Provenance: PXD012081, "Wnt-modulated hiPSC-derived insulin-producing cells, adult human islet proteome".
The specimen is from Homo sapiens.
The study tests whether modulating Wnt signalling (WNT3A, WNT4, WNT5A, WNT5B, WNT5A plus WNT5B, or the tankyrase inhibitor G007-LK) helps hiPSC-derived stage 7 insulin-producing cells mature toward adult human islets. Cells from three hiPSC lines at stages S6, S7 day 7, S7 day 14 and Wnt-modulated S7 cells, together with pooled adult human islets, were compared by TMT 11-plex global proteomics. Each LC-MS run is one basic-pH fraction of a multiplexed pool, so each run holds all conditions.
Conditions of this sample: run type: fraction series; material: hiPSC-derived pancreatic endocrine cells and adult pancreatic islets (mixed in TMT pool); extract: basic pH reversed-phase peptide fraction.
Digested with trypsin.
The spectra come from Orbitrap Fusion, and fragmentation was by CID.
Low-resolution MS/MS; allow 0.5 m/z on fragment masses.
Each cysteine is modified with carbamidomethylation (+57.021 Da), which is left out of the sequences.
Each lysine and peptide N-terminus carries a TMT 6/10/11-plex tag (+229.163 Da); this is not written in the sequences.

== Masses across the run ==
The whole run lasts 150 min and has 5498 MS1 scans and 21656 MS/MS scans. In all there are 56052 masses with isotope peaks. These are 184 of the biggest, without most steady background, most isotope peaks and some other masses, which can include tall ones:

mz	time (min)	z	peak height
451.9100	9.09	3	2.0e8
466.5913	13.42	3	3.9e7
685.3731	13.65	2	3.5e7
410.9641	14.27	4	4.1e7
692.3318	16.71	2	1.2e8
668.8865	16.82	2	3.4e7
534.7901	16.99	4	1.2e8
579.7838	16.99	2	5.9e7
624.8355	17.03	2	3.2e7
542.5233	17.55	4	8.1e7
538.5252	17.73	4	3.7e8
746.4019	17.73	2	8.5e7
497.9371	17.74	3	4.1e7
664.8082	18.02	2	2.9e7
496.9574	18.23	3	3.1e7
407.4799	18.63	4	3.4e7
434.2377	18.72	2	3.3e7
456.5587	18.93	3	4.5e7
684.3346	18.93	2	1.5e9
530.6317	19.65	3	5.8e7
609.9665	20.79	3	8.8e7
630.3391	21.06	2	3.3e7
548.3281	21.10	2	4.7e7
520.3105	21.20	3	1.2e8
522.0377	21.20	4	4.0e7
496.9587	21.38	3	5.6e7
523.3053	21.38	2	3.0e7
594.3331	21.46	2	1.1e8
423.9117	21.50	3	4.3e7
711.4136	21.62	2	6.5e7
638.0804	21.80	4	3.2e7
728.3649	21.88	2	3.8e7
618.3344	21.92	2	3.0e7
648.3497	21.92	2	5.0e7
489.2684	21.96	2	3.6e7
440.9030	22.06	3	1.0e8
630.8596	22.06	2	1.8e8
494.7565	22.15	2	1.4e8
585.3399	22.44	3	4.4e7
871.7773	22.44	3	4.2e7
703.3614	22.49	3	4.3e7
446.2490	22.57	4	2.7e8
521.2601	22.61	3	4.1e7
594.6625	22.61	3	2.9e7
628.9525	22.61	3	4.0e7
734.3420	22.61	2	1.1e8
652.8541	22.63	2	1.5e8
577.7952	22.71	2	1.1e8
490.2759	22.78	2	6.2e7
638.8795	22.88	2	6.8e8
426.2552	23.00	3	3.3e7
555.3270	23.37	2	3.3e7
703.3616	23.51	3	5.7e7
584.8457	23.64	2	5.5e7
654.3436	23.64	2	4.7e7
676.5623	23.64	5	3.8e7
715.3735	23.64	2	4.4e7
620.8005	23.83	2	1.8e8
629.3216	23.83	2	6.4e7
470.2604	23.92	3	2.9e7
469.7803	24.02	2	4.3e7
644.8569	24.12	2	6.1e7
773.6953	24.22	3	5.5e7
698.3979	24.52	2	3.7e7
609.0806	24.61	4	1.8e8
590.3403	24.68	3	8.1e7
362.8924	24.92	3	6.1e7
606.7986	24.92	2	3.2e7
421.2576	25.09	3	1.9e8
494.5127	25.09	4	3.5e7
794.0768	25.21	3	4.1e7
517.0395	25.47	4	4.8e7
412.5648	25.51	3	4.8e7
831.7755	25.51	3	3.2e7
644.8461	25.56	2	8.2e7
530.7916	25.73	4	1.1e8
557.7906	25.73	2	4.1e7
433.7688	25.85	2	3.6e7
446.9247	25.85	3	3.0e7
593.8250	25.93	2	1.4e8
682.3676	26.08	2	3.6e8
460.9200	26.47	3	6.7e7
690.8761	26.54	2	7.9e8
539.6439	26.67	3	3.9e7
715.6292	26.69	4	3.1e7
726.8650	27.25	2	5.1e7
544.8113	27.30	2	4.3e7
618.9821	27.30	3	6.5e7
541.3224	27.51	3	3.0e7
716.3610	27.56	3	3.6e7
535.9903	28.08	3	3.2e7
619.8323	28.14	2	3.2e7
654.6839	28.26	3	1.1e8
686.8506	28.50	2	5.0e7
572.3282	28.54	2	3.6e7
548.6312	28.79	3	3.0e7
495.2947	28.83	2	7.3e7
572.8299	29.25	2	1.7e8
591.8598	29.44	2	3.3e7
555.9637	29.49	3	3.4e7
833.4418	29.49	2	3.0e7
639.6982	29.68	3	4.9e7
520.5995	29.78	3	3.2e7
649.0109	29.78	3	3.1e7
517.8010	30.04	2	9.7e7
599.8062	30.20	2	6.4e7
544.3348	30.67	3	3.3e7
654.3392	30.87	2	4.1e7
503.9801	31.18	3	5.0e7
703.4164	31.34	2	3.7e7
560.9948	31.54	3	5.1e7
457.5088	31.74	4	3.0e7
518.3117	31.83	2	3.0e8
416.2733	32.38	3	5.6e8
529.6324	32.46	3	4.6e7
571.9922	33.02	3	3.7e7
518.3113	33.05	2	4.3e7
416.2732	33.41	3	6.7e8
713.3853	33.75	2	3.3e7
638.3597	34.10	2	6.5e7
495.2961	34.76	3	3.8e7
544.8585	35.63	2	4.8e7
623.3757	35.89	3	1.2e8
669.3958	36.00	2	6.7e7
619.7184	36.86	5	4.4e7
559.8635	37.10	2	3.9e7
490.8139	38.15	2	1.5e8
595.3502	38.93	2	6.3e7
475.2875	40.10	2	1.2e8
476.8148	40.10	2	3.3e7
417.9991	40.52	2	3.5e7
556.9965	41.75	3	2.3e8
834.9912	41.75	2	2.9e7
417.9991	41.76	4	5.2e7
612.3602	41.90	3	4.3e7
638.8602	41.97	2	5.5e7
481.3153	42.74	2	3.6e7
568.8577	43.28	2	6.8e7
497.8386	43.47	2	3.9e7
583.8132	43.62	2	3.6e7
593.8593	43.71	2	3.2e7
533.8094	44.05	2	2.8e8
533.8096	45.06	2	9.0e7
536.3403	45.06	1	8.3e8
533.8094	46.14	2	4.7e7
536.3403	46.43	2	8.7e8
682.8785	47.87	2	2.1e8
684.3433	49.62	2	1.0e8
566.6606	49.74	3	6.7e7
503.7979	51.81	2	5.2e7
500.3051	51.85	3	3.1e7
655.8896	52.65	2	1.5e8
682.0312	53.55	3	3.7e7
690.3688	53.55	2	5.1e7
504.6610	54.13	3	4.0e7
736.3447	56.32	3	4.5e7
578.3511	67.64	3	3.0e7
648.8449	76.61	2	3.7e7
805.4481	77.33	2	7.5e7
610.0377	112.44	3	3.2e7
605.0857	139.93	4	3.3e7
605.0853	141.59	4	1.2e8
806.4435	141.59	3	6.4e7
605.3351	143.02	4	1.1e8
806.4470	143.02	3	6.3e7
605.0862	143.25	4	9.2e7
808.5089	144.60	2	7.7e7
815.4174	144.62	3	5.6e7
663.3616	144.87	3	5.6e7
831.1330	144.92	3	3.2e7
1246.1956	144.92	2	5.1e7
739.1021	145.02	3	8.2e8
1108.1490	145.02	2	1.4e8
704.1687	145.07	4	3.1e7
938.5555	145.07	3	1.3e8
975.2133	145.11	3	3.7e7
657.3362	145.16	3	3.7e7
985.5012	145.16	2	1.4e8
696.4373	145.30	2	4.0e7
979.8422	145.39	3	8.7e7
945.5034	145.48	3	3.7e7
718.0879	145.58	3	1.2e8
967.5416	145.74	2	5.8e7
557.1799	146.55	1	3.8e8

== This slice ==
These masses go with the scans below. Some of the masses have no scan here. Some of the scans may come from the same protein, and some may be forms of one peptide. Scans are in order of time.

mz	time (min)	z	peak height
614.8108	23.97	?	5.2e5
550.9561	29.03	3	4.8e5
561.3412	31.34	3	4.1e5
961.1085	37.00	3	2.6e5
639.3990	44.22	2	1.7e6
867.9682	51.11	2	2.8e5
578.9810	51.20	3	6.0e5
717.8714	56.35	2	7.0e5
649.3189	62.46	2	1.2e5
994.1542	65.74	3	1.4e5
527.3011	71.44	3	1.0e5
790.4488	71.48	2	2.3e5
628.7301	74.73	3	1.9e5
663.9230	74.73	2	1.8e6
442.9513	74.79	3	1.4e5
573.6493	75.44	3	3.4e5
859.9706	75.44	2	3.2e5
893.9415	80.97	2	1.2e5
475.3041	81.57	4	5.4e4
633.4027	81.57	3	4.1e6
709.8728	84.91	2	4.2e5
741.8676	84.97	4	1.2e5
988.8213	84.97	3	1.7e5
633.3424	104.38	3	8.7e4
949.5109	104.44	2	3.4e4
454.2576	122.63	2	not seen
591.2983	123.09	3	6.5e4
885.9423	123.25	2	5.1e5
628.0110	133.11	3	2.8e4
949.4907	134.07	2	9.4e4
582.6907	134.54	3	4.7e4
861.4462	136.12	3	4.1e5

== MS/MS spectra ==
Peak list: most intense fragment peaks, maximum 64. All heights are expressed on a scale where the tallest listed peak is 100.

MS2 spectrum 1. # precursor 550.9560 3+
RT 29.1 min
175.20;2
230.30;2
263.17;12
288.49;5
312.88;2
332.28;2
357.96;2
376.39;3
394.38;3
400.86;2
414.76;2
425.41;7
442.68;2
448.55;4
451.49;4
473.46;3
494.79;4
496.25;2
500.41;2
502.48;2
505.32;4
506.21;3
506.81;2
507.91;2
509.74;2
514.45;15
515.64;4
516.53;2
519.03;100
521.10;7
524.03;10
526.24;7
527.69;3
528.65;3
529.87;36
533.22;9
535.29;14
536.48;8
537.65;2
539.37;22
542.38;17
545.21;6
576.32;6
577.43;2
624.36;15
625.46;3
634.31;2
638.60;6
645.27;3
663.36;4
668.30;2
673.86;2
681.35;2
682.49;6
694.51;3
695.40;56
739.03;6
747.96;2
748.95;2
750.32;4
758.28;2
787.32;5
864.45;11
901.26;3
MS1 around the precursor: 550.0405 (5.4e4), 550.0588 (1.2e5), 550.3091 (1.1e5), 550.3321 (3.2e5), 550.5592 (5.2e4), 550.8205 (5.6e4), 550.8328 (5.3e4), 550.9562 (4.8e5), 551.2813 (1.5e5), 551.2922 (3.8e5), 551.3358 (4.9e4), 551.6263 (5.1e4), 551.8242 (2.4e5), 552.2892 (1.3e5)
Assignment: FAQSSNYAQHLR, probability 99%
Ions assigned: 175.20: y1 | 624.36: y5 | 394.38: y6 2+ | 263.17: y6 3+ | 494.79: y8 2+ | 576.32: b3 | 663.36: b4 | 750.32: b5 | 864.45: b6 | 514.45: b7 2+ | 682.49: b10 2+ | 739.03: b11 2+ | 535.29: y4-H2O | 577.43: b3 iso1 | 625.46: y5 iso1

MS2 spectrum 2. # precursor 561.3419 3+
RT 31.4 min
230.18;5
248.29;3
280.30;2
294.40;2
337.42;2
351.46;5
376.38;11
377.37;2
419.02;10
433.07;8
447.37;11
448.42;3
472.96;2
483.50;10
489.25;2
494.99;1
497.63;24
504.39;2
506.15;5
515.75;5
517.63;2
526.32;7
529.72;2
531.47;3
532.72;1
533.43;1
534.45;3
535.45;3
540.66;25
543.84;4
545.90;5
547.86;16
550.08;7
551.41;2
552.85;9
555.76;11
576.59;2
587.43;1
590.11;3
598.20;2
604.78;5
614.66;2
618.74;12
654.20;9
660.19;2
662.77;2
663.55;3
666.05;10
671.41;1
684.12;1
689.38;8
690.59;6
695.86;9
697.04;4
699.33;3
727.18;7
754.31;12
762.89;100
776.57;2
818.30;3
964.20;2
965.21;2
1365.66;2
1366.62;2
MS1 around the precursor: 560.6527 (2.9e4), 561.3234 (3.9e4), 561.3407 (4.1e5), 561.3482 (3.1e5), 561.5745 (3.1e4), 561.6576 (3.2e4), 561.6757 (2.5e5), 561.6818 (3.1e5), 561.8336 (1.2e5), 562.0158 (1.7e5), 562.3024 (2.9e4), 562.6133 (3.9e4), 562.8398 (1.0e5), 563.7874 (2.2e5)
Assignment: KNYEEIAK, probability 99%
Ions assigned: 376.38: y1 | 447.37: y2 | 689.38: y4 | 351.46: b2 2+ | 433.07: b3 2+ | 497.63: b4 2+ | 618.74: b6 2+ | 654.20: b7 2+ | 552.85: b5-H2O 2+ | 555.76: p-H2O 3+ | 377.37: y1 iso1 | 448.42: y2 iso1

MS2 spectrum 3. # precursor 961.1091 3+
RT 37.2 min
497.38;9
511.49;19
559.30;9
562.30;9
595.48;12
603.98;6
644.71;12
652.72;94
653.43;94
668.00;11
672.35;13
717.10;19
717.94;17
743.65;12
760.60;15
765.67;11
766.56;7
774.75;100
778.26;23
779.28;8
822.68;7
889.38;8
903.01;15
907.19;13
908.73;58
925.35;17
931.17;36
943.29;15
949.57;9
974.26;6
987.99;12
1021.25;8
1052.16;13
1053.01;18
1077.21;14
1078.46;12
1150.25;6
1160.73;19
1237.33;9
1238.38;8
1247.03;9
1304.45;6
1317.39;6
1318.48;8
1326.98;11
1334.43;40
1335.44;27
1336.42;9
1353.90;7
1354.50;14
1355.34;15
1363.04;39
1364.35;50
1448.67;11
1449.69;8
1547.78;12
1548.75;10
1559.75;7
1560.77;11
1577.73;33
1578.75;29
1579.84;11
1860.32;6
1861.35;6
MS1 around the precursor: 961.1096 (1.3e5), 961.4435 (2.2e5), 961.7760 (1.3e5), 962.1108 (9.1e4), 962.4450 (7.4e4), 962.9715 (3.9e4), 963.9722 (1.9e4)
Assignment: CNCKPADENPCGLESECLNR, probability 99%
Ions assigned: 562.30: y4 | 778.26: y6 | 907.19: y7 | 1077.21: y9 | 1237.33: y10 | 1334.43: y11 | 668.00: y11 2+ | 1448.67: y12 | 1577.73: y13 | 1247.03: y19 2+ | 1021.25: b4 | 511.49: b4 2+ | 595.48: b6 2+ | 1304.45: b7 | 652.72: b7 2+ | 717.10: b8 2+ | 1547.78: b9 | 774.75: b9 2+ | 822.68: b10 2+ | 903.01: b11 2+ | 987.99: b13 2+ | 1052.16: b14 2+ | 1160.73: b16 2+ | 1354.50: b19 2+ | 889.38: y7-H2O | 1317.39: y11-NH3 | 931.17: y16 2+ or b12 2+ | 779.28: y6 iso1 | 1238.38: y10 iso1 | 1335.44: y11 iso1 | 1449.69: y12 iso1 | 1548.75: b9 iso1 | 1578.75: y13 iso1

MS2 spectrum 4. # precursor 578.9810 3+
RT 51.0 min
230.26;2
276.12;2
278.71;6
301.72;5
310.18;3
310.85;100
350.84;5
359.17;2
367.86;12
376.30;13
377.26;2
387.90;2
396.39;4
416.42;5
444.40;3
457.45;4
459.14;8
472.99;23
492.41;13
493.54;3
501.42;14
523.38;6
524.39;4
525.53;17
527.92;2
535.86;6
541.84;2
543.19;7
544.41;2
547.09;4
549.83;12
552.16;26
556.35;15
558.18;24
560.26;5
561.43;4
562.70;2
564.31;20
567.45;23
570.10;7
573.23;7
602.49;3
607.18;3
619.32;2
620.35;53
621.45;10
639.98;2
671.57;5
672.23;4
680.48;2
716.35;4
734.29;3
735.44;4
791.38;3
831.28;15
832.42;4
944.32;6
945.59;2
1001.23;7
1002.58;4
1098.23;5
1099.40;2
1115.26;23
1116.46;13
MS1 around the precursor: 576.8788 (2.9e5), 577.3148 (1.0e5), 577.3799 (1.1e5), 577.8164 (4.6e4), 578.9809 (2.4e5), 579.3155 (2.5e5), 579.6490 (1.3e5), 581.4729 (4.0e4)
Assignment: QVVCDLGNPM[+15.9949]K, probability 99%
Ions assigned: 376.30: y1 | 523.38: y2 | 620.35: y3 | 310.85: y3 2+ | 734.29: y4 | 367.86: y4 2+ | 791.38: y5 | 396.39: y5 2+ | 639.98: y9 2+ | 457.45: b2 | 556.35: b3 | 831.28: b5 | 416.42: b5 2+ | 472.99: b6 2+ | 558.18: b8 2+ | 492.41: b7-H2O 2+ | 501.42: b7 2+ or y7-H2O 2+ | 377.26: y1 iso1 | 621.45: y3 iso1 | 832.42: b5 iso1

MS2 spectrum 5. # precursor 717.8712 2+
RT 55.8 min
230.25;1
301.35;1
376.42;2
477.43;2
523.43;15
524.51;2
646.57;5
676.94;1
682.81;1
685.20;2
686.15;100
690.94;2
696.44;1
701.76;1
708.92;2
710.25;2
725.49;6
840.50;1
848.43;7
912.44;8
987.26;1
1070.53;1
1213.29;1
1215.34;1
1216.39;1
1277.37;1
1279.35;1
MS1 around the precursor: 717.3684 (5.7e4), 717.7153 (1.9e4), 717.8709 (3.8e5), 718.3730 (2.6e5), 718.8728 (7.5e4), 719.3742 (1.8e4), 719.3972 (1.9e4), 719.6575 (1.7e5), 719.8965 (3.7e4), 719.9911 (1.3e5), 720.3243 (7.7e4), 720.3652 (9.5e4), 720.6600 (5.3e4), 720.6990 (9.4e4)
Assignment: AM[+15.9949]FDSDFK, probability 99%
Ions assigned: 523.43: y2 | 725.49: y4 | 710.25: b4 | 912.44: b6 | 708.92: p-H2O 2+ | 524.51: y2 iso1

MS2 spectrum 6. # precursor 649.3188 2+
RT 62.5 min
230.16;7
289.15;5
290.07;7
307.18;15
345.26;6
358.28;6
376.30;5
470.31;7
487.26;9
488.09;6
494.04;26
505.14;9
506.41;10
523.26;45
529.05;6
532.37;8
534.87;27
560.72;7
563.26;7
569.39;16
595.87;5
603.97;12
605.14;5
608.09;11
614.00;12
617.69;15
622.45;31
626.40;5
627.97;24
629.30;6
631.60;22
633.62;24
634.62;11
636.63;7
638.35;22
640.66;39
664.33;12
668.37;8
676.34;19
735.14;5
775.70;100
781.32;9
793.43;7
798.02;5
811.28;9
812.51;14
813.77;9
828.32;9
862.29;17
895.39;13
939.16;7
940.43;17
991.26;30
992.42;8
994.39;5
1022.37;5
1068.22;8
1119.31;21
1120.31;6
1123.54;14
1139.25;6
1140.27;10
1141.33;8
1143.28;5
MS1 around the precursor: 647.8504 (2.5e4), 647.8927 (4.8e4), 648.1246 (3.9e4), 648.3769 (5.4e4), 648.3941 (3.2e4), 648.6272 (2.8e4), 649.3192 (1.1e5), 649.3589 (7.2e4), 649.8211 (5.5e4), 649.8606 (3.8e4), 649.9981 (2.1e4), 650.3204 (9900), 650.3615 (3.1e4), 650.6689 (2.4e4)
Assignment: EGFIVSEQC, probability 99%
Ions assigned: 307.18: y2 | 523.26: y4 | 622.45: y5 | 563.26: b3 | 676.34: b4 | 775.70: b5 | 991.26: b7 | 289.15: y2-H2O | 290.07: y2-NH3 | 505.14: y4-H2O | 640.66: p-H2O 2+ | 992.42: b7 iso1

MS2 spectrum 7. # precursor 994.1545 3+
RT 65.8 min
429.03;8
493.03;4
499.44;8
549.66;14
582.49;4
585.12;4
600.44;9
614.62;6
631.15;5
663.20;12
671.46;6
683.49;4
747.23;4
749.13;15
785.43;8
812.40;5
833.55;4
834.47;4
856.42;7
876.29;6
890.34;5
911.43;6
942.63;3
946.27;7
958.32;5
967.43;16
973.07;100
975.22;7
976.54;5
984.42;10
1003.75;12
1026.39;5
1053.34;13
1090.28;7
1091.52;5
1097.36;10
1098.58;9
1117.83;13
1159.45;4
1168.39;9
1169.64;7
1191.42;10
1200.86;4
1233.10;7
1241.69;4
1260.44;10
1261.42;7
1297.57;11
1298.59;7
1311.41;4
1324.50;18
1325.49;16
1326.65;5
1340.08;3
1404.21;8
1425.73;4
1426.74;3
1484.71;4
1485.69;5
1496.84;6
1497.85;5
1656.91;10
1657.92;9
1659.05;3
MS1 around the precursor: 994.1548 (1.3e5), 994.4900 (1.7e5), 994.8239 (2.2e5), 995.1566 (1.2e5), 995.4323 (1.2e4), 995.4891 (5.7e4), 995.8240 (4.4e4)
Assignment: LQEANAQLAEQACPHDVEM[+15.9949]TPVQR, probability 99%
Ions assigned: 499.44: y4 | 747.23: y6 | 876.29: y7 | 1324.50: y11 | 663.20: y11 2+ | 1484.71: y12 | 942.63: y16 2+ | 671.46: b4 | 785.43: b5 | 856.42: b6 | 429.03: b6 2+ | 984.42: b7 | 1097.36: b8 | 1168.39: b9 | 1297.57: b10 | 1425.73: b11 | 1496.84: b12 | 749.13: b12 2+ | 1656.91: b13 | 1003.75: b16 2+ | 1053.34: b17 2+ | 1117.83: b18 2+ | 1241.69: b20 2+ | 958.32: y8-NH3 | 967.43: b7-NH3 | 600.44: y5 or b3 | 1191.42: y21 2+ or b19 2+ | 1298.59: b10 iso1 | 1325.49: y11 iso1 | 1426.74: b11 iso1 | 1485.69: y12 iso1 | 1497.85: b12 iso1 | 1657.92: b13 iso1

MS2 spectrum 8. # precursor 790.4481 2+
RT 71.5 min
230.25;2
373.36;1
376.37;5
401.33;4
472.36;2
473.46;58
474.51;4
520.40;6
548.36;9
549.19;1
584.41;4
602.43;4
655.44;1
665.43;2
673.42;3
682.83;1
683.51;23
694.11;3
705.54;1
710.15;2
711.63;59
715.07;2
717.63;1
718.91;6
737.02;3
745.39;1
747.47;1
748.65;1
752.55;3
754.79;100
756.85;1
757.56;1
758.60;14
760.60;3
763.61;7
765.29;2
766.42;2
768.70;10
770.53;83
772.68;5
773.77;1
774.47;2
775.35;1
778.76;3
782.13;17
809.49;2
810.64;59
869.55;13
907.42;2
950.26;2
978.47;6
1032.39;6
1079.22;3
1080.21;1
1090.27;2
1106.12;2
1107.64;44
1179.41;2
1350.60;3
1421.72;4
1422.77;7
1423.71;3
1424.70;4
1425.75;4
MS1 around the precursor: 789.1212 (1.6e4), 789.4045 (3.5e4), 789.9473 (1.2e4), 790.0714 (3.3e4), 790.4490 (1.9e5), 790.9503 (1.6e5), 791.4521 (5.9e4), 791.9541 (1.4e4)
Assignment: GNFYVPAEPK, probability 99%
Ions assigned: 376.37: y1 | 473.46: y2 | 602.43: y3 | 673.42: y4 | 770.53: y5 | 869.55: y6 | 401.33: b2 | 548.36: b3 | 711.63: b4 | 810.64: b5 | 978.47: b7 | 1107.64: b8 | 584.41: y3-H2O | 752.55: y5-H2O | 373.36: a2 | 520.40: a3 | 683.51: a4 | 474.51: y2 iso1 | 549.19: b3 iso1

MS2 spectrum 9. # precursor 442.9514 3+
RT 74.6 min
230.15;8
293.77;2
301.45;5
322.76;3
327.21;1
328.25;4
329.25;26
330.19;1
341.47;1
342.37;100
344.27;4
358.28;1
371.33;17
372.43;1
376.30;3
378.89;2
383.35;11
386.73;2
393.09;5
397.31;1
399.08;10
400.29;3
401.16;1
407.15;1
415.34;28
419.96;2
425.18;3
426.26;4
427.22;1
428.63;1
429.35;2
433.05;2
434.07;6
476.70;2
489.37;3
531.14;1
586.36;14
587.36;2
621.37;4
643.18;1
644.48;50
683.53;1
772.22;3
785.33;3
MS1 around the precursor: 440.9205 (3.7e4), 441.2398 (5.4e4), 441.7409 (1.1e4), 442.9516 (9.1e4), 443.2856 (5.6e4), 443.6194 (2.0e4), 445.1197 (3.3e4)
Assignment: TAELPPLK, probability 99%
Ions assigned: 376.30: y1 | 489.37: y2 | 586.36: y3 | 293.77: y3 2+ | 342.37: y4 2+ | 399.08: y5 2+ | 644.48: b4 | 322.76: b4 2+ | 371.33: b5 2+ | 419.96: b6 2+ | 587.36: y3 iso1

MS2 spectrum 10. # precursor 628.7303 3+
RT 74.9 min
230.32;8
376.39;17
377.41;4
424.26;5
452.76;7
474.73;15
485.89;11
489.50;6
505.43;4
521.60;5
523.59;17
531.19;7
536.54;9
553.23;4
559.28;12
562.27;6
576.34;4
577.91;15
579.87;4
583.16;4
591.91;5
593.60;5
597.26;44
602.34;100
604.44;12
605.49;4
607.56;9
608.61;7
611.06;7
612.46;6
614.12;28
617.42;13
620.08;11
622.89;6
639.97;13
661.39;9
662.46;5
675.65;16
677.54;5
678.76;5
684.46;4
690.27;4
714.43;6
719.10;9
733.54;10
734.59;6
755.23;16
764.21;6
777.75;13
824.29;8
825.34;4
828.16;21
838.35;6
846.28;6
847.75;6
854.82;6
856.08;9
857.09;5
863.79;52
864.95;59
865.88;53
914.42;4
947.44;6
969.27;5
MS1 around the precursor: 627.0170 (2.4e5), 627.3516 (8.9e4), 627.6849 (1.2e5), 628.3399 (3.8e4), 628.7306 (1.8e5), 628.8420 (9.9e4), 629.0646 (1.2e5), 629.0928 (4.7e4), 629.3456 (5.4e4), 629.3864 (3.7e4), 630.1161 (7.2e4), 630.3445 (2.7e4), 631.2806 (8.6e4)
Assignment: TSGSVYITLKK, probability 90%
Ions assigned: 376.39: y1 | 733.54: y2 | 612.46: y6 2+ | 777.75: y10 2+ | 562.27: b4 | 661.39: b5 | 755.23: b10 2+ | 377.41: y1 iso1 | 662.46: b5 iso1 | 734.59: y2 iso1

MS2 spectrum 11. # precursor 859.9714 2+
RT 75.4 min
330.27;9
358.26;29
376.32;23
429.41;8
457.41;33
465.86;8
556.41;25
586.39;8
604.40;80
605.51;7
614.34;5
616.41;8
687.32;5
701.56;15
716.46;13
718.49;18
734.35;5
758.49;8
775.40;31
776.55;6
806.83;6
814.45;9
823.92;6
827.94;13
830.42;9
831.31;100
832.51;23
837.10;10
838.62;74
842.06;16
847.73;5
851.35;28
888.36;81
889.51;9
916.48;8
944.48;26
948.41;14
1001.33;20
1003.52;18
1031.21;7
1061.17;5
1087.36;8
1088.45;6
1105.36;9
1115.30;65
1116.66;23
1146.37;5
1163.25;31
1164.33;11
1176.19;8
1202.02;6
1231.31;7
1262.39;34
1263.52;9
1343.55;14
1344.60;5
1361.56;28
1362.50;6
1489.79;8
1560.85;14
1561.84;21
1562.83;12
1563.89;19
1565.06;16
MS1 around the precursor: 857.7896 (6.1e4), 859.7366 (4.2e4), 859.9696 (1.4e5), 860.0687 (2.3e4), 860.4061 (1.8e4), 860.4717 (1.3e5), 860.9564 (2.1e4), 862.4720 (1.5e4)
Against scan 4, this peptide measures about 15.99 Da lighter. Shared peaks include that scan's b2, b3, b5 and y1. Moved by the same mass: scan 4's y3 to 604.40, y4 to 718.49, y5 to 775.40.
Assignment: QVVCDLGNPMK, probability 99%
Ions assigned: 376.32: y1 | 604.40: y3 | 718.49: y4 | 775.40: y5 | 888.36: y6 | 1003.52: y7 | 1163.25: y8 | 1262.39: y9 | 1361.56: y10 | 457.41: b2 | 556.41: b3 | 716.46: b4 | 831.31: b5 | 944.48: b6 | 1001.33: b7 | 1115.30: b8 | 1343.55: b10 | 586.39: y3-H2O | 758.49: y5-NH3 | 814.45: b5-NH3 | 330.27: a1 | 429.41: a2 | 916.48: a6 | 358.26: b1 or y1-H2O | 605.51: y3 iso1 | 776.55: y5 iso1 | 889.51: y6 iso1 | 1164.33: y8 iso1 | 1263.52: y9 iso1 | 1362.50: y10 iso1

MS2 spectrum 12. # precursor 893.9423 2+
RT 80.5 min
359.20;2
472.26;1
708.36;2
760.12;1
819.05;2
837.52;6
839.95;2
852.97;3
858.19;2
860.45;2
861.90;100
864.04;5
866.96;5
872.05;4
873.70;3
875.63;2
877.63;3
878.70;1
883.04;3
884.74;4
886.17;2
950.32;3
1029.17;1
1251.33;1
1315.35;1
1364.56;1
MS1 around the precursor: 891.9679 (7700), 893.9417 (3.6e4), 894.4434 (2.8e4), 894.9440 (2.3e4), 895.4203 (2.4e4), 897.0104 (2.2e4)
Assignment: EISM[+15.9949]EDEATTLFR, probability 90%
Ions assigned: 837.52: y7 | 359.20: b1 | 472.26: b2 | 950.32: b6

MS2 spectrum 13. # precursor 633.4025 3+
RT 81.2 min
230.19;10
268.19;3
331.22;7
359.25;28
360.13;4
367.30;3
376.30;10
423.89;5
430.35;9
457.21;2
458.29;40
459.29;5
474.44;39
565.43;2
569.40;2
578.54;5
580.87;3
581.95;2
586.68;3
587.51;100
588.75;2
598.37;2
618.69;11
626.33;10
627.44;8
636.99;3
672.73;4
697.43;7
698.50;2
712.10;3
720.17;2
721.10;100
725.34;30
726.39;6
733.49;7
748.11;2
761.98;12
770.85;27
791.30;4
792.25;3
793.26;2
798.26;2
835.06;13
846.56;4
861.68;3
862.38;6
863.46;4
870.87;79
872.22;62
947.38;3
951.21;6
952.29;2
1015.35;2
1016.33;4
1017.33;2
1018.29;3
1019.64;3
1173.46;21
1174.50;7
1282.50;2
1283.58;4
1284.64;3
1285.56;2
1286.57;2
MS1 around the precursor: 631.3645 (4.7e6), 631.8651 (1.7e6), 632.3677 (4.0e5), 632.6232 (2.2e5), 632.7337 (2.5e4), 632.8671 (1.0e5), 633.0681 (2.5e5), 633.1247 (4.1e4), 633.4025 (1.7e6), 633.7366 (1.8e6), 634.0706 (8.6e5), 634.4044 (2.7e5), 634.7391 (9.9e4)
Assignment: EVPAVPETLKK, probability 99%
Ions assigned: 376.30: y1 | 733.49: y2 | 367.30: y2 2+ | 846.56: y3 | 423.89: y3 2+ | 474.44: y4 2+ | 1173.46: y6 | 587.51: y6 2+ | 636.99: y7 2+ | 721.10: y9 2+ | 770.85: y10 2+ | 458.29: b2 | 626.33: b4 | 725.34: b5 | 331.22: a1 | 430.35: a2 | 359.25: b1 or y1-NH3 | 459.29: b2 iso1 | 726.39: b5 iso1 | 1174.50: y6 iso1

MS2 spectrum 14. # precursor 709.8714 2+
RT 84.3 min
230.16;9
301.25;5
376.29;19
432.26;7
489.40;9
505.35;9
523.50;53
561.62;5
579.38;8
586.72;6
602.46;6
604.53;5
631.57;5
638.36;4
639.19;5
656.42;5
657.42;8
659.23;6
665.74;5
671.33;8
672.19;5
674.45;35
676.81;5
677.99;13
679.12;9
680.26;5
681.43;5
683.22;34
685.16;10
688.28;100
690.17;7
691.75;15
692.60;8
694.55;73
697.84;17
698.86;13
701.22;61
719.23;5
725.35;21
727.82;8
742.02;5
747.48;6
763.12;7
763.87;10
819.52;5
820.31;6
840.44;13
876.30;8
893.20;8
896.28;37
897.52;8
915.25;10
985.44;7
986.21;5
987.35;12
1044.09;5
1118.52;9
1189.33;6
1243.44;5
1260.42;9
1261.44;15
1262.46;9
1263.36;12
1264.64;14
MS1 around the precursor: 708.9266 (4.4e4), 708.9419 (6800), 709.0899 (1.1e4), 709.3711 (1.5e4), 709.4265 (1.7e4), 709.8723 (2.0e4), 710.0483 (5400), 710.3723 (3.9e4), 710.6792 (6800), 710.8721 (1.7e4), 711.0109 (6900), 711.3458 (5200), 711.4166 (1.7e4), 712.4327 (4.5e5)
Against scan 5, the neutral mass is about 16.00 Da lighter. Shared peaks include scan 5's y2 and y4. Moved by the same mass: scan 5's b4 to 694.55, b6 to 896.28.
Assignment: AMFDSDFK, probability 99%
Ions assigned: 376.29: y1 | 523.50: y2 | 638.36: y3 | 725.35: y4 | 840.44: y5 | 987.35: y6 | 1118.52: y7 | 301.25: b1 | 432.26: b2 | 579.38: b3 | 694.55: b4 | 896.28: b6 | 505.35: y2-H2O | 701.22: p-H2O 2+

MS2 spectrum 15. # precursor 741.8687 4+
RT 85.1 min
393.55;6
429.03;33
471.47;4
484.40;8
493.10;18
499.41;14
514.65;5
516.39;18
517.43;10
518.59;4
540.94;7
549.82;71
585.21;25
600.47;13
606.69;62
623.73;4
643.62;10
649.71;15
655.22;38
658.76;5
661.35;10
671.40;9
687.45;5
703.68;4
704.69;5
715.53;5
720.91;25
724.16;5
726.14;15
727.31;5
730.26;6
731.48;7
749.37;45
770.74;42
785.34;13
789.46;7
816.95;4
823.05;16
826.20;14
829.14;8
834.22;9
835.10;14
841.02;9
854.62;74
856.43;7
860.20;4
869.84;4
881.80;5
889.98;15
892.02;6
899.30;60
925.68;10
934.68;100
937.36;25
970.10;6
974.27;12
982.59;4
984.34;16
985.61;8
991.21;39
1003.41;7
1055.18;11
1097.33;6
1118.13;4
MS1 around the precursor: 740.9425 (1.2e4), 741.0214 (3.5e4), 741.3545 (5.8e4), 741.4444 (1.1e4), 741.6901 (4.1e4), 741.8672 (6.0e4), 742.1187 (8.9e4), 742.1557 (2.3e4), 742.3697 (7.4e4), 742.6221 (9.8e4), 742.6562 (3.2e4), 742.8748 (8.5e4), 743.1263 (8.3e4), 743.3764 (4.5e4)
Relative to scan 7, the neutral mass is about 16.00 Da lighter. The peaks in common include that scan's b4, b6, b6 2+, b12 2+ and y4. Moved by the same mass, divided by the ion's charge: scan 7's y6 to 731.48, y16 2+ to 934.68.
Assignment: LQEANAQLAEQACPHDVEMTPVQR, probability 99%
Ions assigned: 499.41: y4 | 731.48: y6 | 606.69: y10 2+ | 770.74: y13 2+ | 899.30: y15 2+ | 934.68: y16 2+ | 991.21: y17 2+ | 661.35: y17 3+ | 1055.18: y18 2+ | 471.47: b2 | 671.40: b4 | 856.43: b6 | 429.03: b6 2+ | 493.10: b7 2+ | 749.37: b12 2+ | 829.14: b13 2+ | 726.14: y12-H2O 2+ | 889.98: y15-H2O 2+ | 925.68: y16-H2O 2+ | 600.47: y5 or b3 | 655.22: y11 2+ or y17-H2O 3+

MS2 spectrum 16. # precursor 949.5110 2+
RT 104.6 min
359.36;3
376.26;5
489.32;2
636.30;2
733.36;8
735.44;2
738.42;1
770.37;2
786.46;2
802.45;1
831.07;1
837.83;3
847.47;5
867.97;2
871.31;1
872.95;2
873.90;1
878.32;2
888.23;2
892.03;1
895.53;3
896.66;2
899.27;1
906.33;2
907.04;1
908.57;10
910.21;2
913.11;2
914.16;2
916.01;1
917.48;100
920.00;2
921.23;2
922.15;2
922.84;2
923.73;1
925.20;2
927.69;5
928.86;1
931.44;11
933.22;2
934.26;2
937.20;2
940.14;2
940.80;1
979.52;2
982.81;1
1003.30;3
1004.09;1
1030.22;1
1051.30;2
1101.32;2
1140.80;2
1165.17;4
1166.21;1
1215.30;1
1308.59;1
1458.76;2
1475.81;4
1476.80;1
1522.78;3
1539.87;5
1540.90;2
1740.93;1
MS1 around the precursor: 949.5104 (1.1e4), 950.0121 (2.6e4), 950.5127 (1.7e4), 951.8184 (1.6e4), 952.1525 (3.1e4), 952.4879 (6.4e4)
Assignment: EPYM[+15.9949]EGVNPFIK, probability 90%
Ions assigned: 376.26: y1 | 636.30: y3 | 733.36: y4 | 847.47: y5 | 1539.87: y11 | 770.37: y11 2+ | 895.53: b5 | 1051.30: b7 | 1540.90: y11 iso1

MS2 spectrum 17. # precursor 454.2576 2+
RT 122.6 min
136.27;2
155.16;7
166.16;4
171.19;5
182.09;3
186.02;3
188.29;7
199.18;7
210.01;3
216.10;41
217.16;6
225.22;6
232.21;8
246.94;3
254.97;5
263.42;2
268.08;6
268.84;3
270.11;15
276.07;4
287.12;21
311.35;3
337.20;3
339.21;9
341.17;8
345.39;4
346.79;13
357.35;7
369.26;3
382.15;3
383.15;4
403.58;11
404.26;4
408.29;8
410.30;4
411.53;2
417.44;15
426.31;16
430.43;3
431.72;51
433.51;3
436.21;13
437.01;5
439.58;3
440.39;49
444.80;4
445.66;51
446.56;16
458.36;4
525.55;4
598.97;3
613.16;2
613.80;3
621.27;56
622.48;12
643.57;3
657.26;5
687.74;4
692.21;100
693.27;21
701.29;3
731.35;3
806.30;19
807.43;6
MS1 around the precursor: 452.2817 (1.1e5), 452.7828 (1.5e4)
Assignment: no confident match

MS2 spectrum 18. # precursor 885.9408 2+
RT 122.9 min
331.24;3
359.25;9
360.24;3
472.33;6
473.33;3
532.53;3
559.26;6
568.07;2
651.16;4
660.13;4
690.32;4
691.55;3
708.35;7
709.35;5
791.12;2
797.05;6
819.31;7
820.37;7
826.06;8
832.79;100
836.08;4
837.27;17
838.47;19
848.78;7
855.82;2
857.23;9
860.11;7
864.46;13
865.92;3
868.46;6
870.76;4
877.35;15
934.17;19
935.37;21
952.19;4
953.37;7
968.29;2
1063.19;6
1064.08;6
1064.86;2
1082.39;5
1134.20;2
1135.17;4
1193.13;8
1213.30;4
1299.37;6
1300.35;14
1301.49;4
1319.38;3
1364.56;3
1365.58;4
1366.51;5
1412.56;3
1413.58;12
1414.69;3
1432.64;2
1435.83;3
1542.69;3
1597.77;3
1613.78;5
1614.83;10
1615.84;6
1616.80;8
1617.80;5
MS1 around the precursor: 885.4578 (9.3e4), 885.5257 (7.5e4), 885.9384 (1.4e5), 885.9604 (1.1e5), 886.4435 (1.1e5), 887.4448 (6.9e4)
Compared with scan 12, the neutral mass is about 16.00 Da lighter. Recurring here: that scan's b1, b2 and y7. Moved by the same mass: scan 12's b6 to 934.17.
Assignment: EISMEDEATTLFR, probability 99%
Ions assigned: 708.35: y6 | 837.27: y7 | 1299.37: y11 | 1412.56: y12 | 359.25: b1 | 472.33: b2 | 559.26: b3 | 934.17: b6 | 820.37: y7-NH3 | 935.37: y8-NH3 | 331.24: a1 | 360.24: b1 iso1

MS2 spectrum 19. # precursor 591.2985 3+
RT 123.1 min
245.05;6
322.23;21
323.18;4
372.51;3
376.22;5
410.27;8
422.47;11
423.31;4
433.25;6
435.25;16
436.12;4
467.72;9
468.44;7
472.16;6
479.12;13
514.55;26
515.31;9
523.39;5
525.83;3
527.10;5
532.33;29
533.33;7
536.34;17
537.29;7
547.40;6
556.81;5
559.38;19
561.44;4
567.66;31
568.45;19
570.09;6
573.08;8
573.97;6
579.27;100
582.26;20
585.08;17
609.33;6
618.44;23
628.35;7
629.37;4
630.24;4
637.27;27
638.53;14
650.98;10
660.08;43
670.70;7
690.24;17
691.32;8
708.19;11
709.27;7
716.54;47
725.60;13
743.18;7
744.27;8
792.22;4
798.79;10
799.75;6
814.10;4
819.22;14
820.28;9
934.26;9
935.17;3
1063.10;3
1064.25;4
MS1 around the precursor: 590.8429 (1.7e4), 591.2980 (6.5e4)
Assignment: EISMEDEATTLFR isolated at M+1, probability 99%
Ions assigned: 322.23: y2 | 435.25: y3 | 536.34: y4 | 637.27: y5 | 708.19: y6 | 472.16: b2 | 559.38: b3 | 690.24: b4 | 819.22: b5 | 934.26: b6 | 567.66: b8 2+ | 618.44: b9 2+ | 725.60: b11 2+ | 798.79: b12 2+ | 660.08: b10-H2O 2+ | 716.54: b11-H2O 2+ | 410.27: y7-H2O 2+ or b5 2+ | 467.72: b6 2+ or y8-H2O 2+ | 532.33: b7 2+ or y9-H2O 2+ | 585.08: p-H2O 3+ | 436.12: y3 iso1 | 537.29: y4 iso1 | 691.32: b4 iso1 | 820.28: b5 iso1 | 935.17: b6 iso1

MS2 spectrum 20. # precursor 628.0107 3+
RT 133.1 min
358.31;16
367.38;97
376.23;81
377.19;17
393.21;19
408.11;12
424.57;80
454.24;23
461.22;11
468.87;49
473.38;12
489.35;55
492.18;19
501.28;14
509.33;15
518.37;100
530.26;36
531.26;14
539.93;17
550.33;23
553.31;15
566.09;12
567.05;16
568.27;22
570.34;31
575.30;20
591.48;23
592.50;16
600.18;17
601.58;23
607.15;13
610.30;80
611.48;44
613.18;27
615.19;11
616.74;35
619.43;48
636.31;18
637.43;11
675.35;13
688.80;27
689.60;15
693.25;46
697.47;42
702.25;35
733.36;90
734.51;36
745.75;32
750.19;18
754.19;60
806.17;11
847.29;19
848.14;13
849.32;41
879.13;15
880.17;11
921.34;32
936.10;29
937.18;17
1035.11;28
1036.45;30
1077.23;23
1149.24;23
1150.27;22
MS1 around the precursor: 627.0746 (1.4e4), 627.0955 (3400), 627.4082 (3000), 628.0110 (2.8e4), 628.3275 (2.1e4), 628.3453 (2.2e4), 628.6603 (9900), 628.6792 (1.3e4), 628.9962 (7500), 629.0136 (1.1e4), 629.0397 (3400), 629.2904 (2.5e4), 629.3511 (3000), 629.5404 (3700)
Against scan 16, the neutral mass is about 16.00 Da lighter. The peaks in common include scan 16's y1, y3, y4 and y5.
Assignment: EPYMEGVNPFIK, probability 99%
Ions assigned: 376.23: y1 | 489.35: y2 | 636.31: y3 | 733.36: y4 | 367.38: y4 2+ | 847.29: y5 | 567.05: y8 2+ | 750.19: b4 | 468.87: b6 2+ | 518.37: b7 2+ | 575.30: b8 2+ | 697.47: b10 2+ | 754.19: b11 2+ | 509.33: b7-H2O 2+ | 377.19: y1 iso1 | 734.51: y4 iso1 | 848.14: y5 iso1

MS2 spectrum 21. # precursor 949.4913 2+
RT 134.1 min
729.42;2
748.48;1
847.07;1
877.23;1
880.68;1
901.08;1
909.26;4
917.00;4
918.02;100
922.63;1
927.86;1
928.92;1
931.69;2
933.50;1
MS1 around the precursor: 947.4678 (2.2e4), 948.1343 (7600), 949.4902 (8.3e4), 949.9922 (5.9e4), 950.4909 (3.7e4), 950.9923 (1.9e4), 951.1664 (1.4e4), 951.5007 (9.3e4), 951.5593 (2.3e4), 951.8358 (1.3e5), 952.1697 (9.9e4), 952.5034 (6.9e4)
Assignment: GGLM[+15.9949]QCEELIAYLR, probability 60%
Ions assigned: -

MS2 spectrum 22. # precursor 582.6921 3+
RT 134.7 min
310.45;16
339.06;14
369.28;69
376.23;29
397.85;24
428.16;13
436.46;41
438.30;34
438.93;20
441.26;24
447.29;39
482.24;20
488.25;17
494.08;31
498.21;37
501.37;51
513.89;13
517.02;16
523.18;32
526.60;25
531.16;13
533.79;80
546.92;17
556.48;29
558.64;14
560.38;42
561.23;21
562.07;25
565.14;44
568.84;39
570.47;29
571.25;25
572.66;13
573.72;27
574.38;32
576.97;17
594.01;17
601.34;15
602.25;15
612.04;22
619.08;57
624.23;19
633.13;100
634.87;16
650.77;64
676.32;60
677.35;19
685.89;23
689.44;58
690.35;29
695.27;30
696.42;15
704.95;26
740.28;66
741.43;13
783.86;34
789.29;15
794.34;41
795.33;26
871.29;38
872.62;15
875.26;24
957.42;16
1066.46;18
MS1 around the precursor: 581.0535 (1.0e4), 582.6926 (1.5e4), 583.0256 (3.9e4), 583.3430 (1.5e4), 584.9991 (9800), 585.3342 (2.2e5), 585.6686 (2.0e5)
Assignment: VVPGIVYLGHIPPR, probability 99%
Ions assigned: 369.28: y3 | 482.24: y4 | 619.08: y5 | 676.32: y6 | 789.29: y7 | 428.16: b2 | 695.27: b5 | 794.34: b6 | 957.42: b7 | 633.13: b10 2+ | 689.44: b11 2+ | 526.60: y9 2+ or b8-H2O 2+ | 677.35: y6 iso1 | 696.42: b5 iso1 | 795.33: b6 iso1

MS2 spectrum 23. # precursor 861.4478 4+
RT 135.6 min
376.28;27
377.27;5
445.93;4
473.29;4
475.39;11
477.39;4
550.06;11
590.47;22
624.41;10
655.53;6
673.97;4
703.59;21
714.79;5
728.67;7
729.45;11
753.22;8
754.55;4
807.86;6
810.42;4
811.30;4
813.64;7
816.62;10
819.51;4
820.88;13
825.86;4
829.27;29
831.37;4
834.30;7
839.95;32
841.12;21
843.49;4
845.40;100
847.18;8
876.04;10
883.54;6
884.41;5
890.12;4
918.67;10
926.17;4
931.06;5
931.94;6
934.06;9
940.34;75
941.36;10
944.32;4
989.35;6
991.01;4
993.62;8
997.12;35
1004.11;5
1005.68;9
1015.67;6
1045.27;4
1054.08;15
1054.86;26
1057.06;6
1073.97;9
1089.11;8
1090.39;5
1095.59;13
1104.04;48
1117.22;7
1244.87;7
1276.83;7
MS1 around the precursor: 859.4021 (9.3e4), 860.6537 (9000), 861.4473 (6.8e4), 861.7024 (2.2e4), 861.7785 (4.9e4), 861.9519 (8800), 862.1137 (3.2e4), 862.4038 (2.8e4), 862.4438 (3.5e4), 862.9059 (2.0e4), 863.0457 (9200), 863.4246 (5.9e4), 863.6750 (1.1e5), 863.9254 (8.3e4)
Assignment: ASQKPQPNFPSPEYM[+15.9949]IFDHEFTK isolated at M+1, probability 90%
Ions assigned: 376.28: y1 | 477.39: y2 | 624.41: y3 | 753.22: y4 | 445.93: y5 2+ | 1005.68: y6 | 993.62: y14 2+ | 550.06: b6 2+ | 655.53: b8 2+ | 820.88: b11 2+ | 934.06: b13 2+ | 1015.67: b14 2+ | 1089.11: b15 2+ | 940.34: b20 3+

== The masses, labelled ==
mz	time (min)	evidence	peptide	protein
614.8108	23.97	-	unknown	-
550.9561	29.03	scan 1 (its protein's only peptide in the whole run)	FAQSSNYAQHLR	ZNF771 (rests on one peptide)
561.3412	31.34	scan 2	KNYEEIAK	TMED10
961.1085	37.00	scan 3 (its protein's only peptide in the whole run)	CNCKPADENPCGLESECLNR	NSD3 (rests on one peptide)
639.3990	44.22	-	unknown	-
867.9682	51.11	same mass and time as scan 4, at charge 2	QVVCDLGNPM[+15.9949]K	ITGAV
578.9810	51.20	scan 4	QVVCDLGNPM[+15.9949]K	ITGAV
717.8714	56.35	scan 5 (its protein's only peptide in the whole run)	AM[+15.9949]FDSDFK	PCID2 (rests on one peptide)
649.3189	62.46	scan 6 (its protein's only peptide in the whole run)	EGFIVSEQC	PLXDC2 (rests on one peptide)
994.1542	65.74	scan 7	LQEANAQLAEQACPHDVEM[+15.9949]TPVQR	LLGL1
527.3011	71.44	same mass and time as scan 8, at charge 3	GNFYVPAEPK	RPL7
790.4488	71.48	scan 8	GNFYVPAEPK	RPL7
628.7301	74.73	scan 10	TSGSVYITLKK	SRP14
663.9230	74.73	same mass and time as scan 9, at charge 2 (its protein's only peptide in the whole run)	TAELPPLK	PTGR1 (rests on one peptide)
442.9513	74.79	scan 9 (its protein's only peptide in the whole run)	TAELPPLK	PTGR1 (rests on one peptide)
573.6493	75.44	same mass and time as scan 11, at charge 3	QVVCDLGNPMK	ITGAV
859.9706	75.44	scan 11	QVVCDLGNPMK	ITGAV
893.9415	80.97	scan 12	EISM[+15.9949]EDEATTLFR	RASA1
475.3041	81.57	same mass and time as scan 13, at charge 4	EVPAVPETLKK	RPL7
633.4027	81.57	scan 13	EVPAVPETLKK	RPL7
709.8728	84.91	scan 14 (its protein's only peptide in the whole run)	AMFDSDFK	PCID2 (rests on one peptide)
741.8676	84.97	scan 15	LQEANAQLAEQACPHDVEMTPVQR	LLGL1
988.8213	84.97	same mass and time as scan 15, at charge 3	LQEANAQLAEQACPHDVEMTPVQR	LLGL1
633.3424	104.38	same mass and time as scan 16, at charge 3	EPYM[+15.9949]EGVNPFIK	RASA1
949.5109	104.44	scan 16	EPYM[+15.9949]EGVNPFIK	RASA1
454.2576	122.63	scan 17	unknown	-
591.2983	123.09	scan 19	EISMEDEATTLFR isolated at M+1	RASA1
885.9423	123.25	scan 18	EISMEDEATTLFR	RASA1
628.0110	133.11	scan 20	EPYMEGVNPFIK	RASA1
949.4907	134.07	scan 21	GGLM[+15.9949]QCEELIAYLR (uncertain)	ITGAV, if the peptide is right
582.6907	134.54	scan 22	VVPGIVYLGHIPPR	ABT1
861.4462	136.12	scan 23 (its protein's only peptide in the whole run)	ASQKPQPNFPSPEYM[+15.9949]IFDHEFTK isolated at M+1	USO1 (rests on one peptide)

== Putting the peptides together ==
- Scans 8 and 13: 2 peptides of Large ribosomal subunit protein uL30 (RPL7, P18124). These scans cover residues 10-20 and 79-88 of its 248 residues.
- Scans 12, 16, 18, 19 and 20: 2 peptides of Ras GTPase-activating protein 1 (RASA1, P20936). These scans cover residues 777-789 and 950-961 of its 1047 residues.